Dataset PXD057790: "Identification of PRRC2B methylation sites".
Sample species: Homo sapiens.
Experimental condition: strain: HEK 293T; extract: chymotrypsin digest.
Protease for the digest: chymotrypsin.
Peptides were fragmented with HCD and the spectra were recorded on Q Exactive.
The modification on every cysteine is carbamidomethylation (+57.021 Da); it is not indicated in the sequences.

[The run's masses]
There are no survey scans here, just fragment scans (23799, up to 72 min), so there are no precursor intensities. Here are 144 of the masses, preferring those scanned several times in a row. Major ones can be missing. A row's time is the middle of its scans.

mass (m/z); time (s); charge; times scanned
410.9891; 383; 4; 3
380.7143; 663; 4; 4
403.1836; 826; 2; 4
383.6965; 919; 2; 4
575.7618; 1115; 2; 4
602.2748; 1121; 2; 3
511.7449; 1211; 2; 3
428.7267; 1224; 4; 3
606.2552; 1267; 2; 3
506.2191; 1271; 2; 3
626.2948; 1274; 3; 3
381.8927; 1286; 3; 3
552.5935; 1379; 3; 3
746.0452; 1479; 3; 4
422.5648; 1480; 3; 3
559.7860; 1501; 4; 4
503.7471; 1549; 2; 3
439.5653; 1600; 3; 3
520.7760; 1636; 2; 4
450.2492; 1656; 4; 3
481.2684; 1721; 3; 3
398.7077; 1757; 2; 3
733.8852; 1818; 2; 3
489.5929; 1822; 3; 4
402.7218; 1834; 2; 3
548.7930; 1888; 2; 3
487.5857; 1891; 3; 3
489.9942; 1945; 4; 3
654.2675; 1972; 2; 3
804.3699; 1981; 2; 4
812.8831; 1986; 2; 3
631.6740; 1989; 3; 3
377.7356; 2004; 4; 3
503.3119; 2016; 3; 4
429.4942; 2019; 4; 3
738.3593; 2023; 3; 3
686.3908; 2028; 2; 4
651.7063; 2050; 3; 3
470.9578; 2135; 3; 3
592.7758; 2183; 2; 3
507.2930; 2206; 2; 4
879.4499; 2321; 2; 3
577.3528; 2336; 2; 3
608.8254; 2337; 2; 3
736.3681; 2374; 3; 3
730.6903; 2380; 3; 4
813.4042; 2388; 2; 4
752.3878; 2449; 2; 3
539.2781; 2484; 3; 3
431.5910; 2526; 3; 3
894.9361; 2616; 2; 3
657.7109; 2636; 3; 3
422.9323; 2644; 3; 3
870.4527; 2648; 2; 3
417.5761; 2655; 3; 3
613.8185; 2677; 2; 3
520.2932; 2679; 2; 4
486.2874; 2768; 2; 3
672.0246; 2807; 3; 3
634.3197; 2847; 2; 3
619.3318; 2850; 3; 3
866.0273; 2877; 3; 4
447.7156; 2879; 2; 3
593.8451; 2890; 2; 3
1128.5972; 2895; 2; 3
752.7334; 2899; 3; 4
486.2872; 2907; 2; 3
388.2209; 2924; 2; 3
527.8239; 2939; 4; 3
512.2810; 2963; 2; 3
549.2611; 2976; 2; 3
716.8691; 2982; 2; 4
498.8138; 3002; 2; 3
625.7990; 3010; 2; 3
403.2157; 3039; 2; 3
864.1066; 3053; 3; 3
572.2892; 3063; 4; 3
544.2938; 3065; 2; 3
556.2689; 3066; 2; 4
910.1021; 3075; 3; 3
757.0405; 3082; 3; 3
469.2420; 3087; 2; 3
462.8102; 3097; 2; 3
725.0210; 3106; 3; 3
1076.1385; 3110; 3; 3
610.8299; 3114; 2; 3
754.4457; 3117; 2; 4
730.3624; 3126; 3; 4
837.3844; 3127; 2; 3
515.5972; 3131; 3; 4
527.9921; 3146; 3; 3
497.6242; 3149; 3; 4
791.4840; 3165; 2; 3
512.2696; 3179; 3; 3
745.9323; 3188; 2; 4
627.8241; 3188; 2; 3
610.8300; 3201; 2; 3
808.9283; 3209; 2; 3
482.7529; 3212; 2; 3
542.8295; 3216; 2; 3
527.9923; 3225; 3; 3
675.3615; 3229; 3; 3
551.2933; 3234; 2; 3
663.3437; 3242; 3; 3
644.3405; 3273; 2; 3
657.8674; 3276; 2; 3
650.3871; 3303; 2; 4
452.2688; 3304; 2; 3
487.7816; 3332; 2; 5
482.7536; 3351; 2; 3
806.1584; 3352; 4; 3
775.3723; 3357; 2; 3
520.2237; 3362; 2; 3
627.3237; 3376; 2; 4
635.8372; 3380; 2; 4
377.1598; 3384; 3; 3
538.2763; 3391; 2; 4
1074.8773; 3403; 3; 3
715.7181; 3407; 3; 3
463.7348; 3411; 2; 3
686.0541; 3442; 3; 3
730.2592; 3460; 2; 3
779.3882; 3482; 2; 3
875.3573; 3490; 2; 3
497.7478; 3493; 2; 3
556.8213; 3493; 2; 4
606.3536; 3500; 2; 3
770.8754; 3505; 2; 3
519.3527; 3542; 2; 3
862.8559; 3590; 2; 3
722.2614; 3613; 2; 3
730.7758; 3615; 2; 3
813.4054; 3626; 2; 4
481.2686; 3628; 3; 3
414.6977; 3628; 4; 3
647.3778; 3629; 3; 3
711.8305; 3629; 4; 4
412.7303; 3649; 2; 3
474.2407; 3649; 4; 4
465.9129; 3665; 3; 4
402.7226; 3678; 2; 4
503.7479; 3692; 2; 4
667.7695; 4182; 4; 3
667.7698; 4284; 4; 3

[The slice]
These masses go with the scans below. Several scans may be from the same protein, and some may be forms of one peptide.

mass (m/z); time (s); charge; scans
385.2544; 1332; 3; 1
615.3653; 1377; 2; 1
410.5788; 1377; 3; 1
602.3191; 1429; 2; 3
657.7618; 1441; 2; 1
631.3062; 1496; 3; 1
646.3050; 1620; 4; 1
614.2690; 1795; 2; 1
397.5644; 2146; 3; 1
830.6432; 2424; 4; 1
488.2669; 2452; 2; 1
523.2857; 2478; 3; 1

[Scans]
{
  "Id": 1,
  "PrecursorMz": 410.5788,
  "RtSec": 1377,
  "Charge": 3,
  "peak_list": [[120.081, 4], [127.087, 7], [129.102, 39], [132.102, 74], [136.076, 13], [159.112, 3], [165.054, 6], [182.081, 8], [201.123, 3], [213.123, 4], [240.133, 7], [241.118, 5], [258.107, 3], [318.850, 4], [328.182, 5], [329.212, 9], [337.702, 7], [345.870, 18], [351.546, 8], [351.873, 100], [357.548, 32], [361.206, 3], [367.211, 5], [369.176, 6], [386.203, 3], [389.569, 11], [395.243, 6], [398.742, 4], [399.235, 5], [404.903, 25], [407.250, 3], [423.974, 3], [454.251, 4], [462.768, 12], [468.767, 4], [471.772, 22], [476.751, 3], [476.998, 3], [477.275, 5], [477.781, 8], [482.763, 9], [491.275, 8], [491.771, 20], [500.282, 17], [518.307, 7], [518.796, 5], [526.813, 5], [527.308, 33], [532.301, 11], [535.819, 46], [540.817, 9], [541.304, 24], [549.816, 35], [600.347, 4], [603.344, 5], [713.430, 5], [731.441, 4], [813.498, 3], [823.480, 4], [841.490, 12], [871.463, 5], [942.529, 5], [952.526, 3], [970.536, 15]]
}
Sequences that fit:
1. KEQIKRESVL (prob. 0.99)
Protein: DBIRD complex subunit ZNF326 (ZNF326, Q5BKZ1)
Fragment ions:
y1 132.102
y5 603.344
y6 731.441
b3 386.203
b8^2 500.282
b9^2 549.816
y6-18 713.430
b2-18 240.133
b2-17 241.118
b3-17 369.176
b8-18^2 491.275
b8-17^2 491.771
b9-18^2 540.817
b9-17^2 541.304
parent-17^3 404.903

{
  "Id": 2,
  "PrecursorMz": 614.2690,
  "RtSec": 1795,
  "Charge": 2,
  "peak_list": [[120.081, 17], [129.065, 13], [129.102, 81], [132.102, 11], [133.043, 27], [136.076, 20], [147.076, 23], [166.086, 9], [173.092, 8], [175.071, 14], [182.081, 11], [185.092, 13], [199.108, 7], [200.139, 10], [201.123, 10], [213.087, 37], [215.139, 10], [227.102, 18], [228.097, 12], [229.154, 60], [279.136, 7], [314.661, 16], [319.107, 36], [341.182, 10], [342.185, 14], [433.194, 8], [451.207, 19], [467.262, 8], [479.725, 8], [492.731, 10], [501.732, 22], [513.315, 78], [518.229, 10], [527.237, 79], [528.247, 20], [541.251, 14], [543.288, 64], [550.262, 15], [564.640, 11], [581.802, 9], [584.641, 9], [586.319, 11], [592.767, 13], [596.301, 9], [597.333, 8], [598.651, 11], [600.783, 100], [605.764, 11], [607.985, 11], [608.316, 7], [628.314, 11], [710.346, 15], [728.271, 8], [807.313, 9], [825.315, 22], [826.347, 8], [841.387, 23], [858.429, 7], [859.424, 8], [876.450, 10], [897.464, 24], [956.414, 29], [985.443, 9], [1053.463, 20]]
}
Sequences that fit:
1. SSPDMNETHPL (prob. 0.99)
Protein: General transcription factor 3C polypeptide 2 (GTF3C2, Q8WUA4)
Fragment ions:
y1 132.102
y2 229.154
y4 467.262
y5 596.301
y6 710.346
y7 841.387
y8 956.414
y9 1053.463
y9^2 527.237
b2 175.071
y9-18^2 518.229
a2 147.076

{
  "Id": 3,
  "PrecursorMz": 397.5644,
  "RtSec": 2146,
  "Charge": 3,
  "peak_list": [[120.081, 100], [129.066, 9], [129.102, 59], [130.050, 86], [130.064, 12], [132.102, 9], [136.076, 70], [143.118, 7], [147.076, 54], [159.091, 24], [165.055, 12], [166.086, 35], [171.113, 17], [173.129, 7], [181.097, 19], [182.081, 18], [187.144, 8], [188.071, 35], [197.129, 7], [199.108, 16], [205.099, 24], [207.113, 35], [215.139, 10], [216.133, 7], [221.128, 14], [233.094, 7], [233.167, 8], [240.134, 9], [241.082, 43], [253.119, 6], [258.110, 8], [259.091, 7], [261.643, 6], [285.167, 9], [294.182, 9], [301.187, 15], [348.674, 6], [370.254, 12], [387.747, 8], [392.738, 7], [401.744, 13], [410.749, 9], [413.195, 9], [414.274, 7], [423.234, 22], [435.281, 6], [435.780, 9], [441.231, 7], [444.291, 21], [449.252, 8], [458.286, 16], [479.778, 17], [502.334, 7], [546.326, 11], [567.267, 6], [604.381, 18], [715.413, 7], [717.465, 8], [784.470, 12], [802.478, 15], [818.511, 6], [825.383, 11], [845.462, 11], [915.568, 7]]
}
Sequences that fit:
1. KSKFLPTLEQ (prob. 0.99)
Protein: Neugrin (NGRN, Q9NPE2)
Fragment ions:
y1 147.076
b2 216.133
b5 604.381
b7 802.478
b7^2 401.744
b8 915.568
b8^2 458.286
y1-18 129.066
y1-17 130.050
y2-18 258.110
y2-17 259.091
b2-17 199.108
b5-17^2 294.182
b7-18 784.470
b7-18^2 392.738
int. PTLE 441.231
immonium F 120.081

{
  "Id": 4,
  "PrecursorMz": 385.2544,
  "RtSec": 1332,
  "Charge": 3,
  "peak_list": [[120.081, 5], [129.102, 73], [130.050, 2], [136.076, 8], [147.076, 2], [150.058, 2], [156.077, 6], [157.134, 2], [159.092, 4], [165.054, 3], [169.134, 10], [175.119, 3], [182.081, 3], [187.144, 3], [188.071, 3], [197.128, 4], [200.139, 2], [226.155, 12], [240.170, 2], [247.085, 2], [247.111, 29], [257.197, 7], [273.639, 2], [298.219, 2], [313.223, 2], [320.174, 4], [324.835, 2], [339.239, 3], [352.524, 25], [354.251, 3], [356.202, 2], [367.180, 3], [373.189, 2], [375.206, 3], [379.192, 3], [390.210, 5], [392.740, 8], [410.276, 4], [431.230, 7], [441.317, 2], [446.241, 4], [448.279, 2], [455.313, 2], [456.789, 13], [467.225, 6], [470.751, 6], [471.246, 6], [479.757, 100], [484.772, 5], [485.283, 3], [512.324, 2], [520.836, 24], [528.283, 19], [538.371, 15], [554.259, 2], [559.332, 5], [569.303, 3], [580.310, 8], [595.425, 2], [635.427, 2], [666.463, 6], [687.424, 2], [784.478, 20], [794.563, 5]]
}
Sequences that fit:
1. IKKPKLAKPM (prob. 0.99)
Protein: DBIRD complex subunit ZNF326 (ZNF326, Q5BKZ1)
Fragment ions:
y1 150.058
y2 247.111
y3 375.206
y4 446.241
y5 559.332
y6 687.424
y7 784.478
y7^2 392.740
y8^2 456.789
y9^2 520.836
b5 595.425
b5^2 298.219
y8-17^2 448.279
y9-17^2 512.324
int. KLA 313.223
int. PKL 339.239
int. KKP 354.251
int. PKLA 410.276
int. KLAK 441.317
int. PKLAK 538.371
int. PKLAKP 635.427

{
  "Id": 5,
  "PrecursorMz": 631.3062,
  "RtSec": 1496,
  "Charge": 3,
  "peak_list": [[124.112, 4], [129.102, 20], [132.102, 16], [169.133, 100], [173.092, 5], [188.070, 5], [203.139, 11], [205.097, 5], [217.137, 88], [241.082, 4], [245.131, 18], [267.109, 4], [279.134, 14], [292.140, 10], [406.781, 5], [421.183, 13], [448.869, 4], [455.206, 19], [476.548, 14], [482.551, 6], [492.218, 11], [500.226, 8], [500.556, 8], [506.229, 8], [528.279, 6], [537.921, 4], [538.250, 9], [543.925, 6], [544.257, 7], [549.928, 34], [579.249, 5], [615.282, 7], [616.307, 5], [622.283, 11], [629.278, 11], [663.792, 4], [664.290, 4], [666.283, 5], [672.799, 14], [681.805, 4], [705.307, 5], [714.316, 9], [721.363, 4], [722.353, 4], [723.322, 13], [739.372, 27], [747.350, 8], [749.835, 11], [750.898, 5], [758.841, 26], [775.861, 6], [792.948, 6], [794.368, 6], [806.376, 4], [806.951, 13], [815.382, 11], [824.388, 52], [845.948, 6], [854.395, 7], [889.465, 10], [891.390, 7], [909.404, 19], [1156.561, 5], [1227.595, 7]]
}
Sequences that fit:
1. LMPGHEASSKDPNHSTAL (prob. 0.99)
Protein: Neugrin (NGRN, Q9NPE2)
Fragment ions:
y1 132.102
y2 203.139
y5 528.279
y7 739.372
y8 854.395
y11 1156.561
y12 1227.595
y14^2 747.350
y15^2 775.861
y16^2 824.388
y16^3 549.928
b2 245.131
y7-18 721.363
y16-18^2 815.382
a2 217.137
int. PGH 292.140
int. PGHE 421.183
int. PGHEA 492.218
int. PGHEAS 579.249

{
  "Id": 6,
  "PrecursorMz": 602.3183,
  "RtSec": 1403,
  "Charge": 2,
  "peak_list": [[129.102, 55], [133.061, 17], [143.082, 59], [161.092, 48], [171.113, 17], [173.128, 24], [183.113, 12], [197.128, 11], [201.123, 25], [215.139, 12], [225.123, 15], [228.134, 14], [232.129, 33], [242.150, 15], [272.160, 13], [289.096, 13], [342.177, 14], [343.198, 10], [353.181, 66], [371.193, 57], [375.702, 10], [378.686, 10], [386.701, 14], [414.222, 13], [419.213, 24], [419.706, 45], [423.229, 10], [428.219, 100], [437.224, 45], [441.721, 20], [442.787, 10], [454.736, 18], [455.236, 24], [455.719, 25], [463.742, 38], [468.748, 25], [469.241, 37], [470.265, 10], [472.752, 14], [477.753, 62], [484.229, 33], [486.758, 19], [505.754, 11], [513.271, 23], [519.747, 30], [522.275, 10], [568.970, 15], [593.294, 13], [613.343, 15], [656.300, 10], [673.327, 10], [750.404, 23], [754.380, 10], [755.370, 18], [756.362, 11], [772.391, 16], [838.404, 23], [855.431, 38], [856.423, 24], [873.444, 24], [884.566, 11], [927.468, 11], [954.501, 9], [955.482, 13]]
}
Sequences that fit:
1. QNKSTNVTVAAA (prob. 0.90)
Protein: DBIRD complex subunit ZNF326 (ZNF326, Q5BKZ1)
Fragment ions:
y2 161.092
y3 232.129
b6 673.327
b7 772.391
b7^2 386.701
b8 873.444
b8^2 437.224
b9^2 486.758
b10^2 522.275
y2-18 143.082
y10-17^2 472.752
b6-17 656.300
b7-18 754.380
b7-17 755.370
b8-18 855.431
b8-17 856.423
b8-18^2 428.219
b9-18 954.501
b9-17 955.482
b9-18^2 477.753
b10-18^2 513.271
int. VAA 242.150
int. TVA 272.160
int. TVAA 343.198

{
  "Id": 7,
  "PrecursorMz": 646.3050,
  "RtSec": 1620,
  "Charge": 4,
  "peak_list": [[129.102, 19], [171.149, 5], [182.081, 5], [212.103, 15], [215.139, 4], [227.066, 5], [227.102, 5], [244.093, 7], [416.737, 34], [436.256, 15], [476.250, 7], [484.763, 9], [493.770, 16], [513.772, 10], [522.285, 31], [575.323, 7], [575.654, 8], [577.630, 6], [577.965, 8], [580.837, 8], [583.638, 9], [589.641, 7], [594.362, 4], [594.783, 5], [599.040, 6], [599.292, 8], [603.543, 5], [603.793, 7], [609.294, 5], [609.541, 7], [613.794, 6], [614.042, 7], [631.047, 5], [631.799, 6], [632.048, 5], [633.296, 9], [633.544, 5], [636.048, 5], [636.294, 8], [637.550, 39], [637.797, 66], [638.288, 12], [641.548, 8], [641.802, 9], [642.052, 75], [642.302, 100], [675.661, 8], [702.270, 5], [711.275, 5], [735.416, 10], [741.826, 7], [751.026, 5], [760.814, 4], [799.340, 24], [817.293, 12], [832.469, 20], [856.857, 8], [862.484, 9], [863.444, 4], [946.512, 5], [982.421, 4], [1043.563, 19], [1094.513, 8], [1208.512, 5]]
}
Sequences that fit:
1. QDSPEGPDHSSASSGVPNPPKARTY picked at isotope +1 (prob. 0.90)
Protein: General transcription factor 3C polypeptide 2 (GTF3C2, Q8WUA4)
Fragment ions:
y1 182.081
y6 735.416
y7 832.469
y7^2 416.737
y8 946.512
y9 1043.563
y9^2 522.285
y20^3 675.661
y22^3 751.026
y24^4 614.042
b2 244.093
y9-17^2 513.772
b2-17 227.066
b15-18^2 711.275
b16-18^2 760.814
parent-18^4 641.548
parent-17^4 641.802
parent-17^4 iso1 642.052
parent-17^4 iso2 642.302

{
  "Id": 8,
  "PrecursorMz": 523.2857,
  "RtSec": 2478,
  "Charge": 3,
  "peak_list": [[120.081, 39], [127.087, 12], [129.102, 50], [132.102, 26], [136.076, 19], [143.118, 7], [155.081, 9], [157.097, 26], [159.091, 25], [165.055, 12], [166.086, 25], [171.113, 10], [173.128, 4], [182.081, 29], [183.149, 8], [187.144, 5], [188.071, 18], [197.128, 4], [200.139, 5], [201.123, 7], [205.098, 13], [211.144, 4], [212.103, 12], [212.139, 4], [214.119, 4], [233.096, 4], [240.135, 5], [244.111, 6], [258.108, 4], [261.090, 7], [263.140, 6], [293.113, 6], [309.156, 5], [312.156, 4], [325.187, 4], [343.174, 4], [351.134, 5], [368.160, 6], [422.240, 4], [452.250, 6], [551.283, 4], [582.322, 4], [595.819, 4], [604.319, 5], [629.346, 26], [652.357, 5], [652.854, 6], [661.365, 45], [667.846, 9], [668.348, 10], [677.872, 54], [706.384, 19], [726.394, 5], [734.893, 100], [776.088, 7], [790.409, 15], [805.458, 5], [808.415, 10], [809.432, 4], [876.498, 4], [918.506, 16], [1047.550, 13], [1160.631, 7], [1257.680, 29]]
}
Sequences that fit:
1. VGGPPLEKEPRELF (prob. 0.99)
Protein: DNA polymerase subunit gamma-1 (POLG, P54098)
Fragment ions:
y1 166.086
y5 661.365
y6 790.409
y7 918.506
y8 1047.550
y10 1257.680
y10^2 629.346
y11^2 677.872
y11^3 452.250
y12^2 706.384
y13^2 734.893
b2 157.097
b3 214.119
a2 129.102
int. GP-28 127.087
int. GP 155.081
int. PL-28 183.149
int. PL 211.144
int. GGP 212.103
int. GGPP 309.156
immonium F 120.081

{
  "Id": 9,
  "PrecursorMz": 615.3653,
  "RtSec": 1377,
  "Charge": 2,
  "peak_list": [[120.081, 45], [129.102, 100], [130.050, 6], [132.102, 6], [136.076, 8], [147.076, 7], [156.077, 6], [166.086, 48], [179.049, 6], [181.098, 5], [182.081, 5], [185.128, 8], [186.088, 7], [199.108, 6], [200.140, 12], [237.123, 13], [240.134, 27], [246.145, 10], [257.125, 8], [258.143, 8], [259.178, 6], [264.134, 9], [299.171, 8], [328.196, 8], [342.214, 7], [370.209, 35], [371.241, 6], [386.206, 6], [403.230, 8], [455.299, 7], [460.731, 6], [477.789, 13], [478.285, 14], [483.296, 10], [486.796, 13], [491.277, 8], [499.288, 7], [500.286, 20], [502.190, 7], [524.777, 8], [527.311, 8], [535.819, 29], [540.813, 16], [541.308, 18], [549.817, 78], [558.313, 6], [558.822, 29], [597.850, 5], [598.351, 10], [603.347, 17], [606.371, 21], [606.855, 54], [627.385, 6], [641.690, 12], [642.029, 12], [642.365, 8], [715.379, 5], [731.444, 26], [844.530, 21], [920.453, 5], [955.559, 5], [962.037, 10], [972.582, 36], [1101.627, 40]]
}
Same neutral mass as scan 1, at another charge and at about the same time. Recurring here: scan 1's b3, b8^2, b9^2, y1, y5 and y6.
Sequences that fit:
1. KEQIKRESVL (prob. 0.99)
Protein: DBIRD complex subunit ZNF326 (ZNF326, Q5BKZ1)
Fragment ions:
y1 132.102
y5 603.347
y6 731.444
y7 844.530
y8 972.582
y8^2 486.796
y9 1101.627
b2 258.143
b3 386.206
b4 499.288
b5 627.385
b8^2 500.286
b9^2 549.817
y8-17 955.559
y8-18^2 477.789
y8-17^2 478.285
b2-18 240.134
b8-18^2 491.277
b9-18^2 540.813
b9-17^2 541.308
parent-17^2 606.855

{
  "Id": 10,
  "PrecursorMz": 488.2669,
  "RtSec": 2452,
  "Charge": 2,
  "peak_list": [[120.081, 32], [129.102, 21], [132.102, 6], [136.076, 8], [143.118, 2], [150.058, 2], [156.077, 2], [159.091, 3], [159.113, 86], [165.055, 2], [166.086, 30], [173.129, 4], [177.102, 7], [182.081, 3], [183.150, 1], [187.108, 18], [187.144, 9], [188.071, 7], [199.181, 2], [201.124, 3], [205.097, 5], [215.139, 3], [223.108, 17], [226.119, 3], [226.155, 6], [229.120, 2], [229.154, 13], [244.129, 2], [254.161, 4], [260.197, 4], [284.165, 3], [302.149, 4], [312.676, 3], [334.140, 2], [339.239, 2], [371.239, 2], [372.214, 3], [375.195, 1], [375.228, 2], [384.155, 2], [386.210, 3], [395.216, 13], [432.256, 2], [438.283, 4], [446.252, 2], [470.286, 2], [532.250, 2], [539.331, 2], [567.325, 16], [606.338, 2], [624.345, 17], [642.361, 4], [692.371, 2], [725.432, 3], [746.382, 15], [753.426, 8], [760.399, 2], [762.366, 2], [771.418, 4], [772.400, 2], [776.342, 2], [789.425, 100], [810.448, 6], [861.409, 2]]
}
Sequences that fit:
1. SVPRLAEGF (prob. 0.99)
Protein: Neugrin (NGRN, Q9NPE2)
Fragment ions:
y1 166.086
y2 223.108
y6 692.371
y7 789.425
y7^2 395.216
b2 187.108
b7 753.426
b8 810.448
y2-18 205.097
y3-18 334.140
y7-18 771.418
y7-17 772.400
y7-18^2 386.210
a2 159.113
a7 725.432
int. PR 254.161
int. PRLA 438.283
int. PRLAE 567.325
int. PRLAEG 624.345
immonium F 120.081

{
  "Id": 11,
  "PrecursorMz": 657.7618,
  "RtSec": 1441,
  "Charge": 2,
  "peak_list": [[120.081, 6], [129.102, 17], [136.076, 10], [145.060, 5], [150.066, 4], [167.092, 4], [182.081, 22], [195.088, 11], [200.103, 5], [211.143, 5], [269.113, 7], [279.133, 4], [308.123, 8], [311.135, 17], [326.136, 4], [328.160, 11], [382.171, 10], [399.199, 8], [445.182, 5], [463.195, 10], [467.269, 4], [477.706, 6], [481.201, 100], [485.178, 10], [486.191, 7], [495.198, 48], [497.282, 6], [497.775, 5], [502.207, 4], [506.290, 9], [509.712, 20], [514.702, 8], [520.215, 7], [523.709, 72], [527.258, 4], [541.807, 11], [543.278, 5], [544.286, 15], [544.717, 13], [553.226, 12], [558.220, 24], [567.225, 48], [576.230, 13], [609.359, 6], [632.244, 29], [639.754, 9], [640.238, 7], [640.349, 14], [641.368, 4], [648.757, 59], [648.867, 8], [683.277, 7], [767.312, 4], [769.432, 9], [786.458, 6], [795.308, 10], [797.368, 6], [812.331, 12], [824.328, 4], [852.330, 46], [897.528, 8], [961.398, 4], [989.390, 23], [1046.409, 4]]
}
Sequences that fit:
1. GGMDRDYGHGSY (prob. 0.99)
Protein: DBIRD complex subunit ZNF326 (ZNF326, Q5BKZ1)
Fragment ions:
y1 182.081
y2 269.113
y3 326.136
y4 463.195
y5 520.215
y6 683.277
y8^2 477.706
b6 632.244
b7 795.308
b8 852.330
b9 989.390
b9^2 495.198
b10 1046.409
b10^2 523.709
b11^2 567.225
y3-18 308.123
y4-18 445.182
y5-18 502.207
b9-18^2 486.191
b10-18^2 514.702
b11-18^2 558.220
a7 767.312
a9 961.398
parent-18^2 648.757
int. GS 145.060
int. GH-28 167.092
int. GH 195.088
immonium Y 136.076

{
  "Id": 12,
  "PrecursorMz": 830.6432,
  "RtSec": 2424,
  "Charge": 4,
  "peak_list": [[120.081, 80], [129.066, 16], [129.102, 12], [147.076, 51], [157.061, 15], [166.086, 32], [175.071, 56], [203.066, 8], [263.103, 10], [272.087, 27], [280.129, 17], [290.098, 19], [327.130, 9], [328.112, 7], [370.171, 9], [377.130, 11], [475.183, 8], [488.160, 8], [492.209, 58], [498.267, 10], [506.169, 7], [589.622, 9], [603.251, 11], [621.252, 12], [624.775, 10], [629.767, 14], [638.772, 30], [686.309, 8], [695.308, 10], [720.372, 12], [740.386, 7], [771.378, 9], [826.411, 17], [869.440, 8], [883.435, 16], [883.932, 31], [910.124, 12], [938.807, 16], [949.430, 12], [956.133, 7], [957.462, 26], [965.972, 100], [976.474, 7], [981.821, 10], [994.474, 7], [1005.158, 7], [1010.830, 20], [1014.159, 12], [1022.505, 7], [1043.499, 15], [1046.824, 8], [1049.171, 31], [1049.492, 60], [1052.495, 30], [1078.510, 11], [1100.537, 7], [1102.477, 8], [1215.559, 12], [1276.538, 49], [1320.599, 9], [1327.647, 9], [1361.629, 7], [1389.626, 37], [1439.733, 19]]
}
Sequences that fit:
1. SSDSESPRGTGSGALPSGQKLEELKAEEPDNF (prob. 0.90)
Protein: Neugrin (NGRN, Q9NPE2)
Fragment ions:
y1 166.086
y2 280.129
y4 492.209
y5 621.252
y8 949.430
y11 1320.599
y17^2 965.972
y18^2 1022.505
y27^3 938.807
y28^3 981.821
y29^3 1010.830
y30^3 1049.171
b2 175.071
b3 290.098
b4 377.130
b5 506.169
b13^2 603.251
b14 1276.538
b14^2 638.772
b15 1389.626
b15^2 695.308
b30^3 1014.159
y2-17 263.103
y4-17 475.183
y17-17^2 957.462
b2-18 157.061
b3-18 272.087
b5-18 488.160
b14-18^2 629.767
b15-18^2 686.309
a2 147.076
a15 1361.629
int. GA 129.066
int. SD 203.066
int. PDN 327.130
int. PSGQ 370.171
int. PSGQK 498.267
immonium F 120.081

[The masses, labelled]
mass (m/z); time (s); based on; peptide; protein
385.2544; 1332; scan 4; IKKPKLAKPM; ZNF326
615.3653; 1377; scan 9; KEQIKRESVL; ZNF326
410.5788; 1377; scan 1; KEQIKRESVL; ZNF326
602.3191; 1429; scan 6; QNKSTNVTVAAA; ZNF326
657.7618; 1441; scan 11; GGMDRDYGHGSY; ZNF326
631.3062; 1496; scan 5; LMPGHEASSKDPNHSTAL; NGRN
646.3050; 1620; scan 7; QDSPEGPDHSSASSGVPNPPKARTY picked at isotope +1; GTF3C2
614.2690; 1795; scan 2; SSPDMNETHPL; GTF3C2
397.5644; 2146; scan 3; KSKFLPTLEQ; NGRN
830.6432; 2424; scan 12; SSDSESPRGTGSGALPSGQKLEELKAEEPDNF; NGRN
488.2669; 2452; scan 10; SVPRLAEGF; NGRN
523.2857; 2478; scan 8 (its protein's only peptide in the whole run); VGGPPLEKEPRELF; POLG (rests on one peptide)

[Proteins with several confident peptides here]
- Scans 1, 4, 6, 9 and 11: 4 peptides of DBIRD complex subunit ZNF326 (ZNF326, Q5BKZ1). These scans cover residues 32-43, 223-234, 253-262 and 438-447 of its 582 residues.
- Scans 2 and 7: 2 peptides of General transcription factor 3C polypeptide 2 (GTF3C2, Q8WUA4). These scans cover residues 419-429 and 763-787 of its 911 residues.
- Scans 3, 5, 10 and 12: 4 peptides of Neugrin (NGRN, Q9NPE2). These scans cover residues 103-111, 123-132, 174-191 and 238-269 of its 291 residues.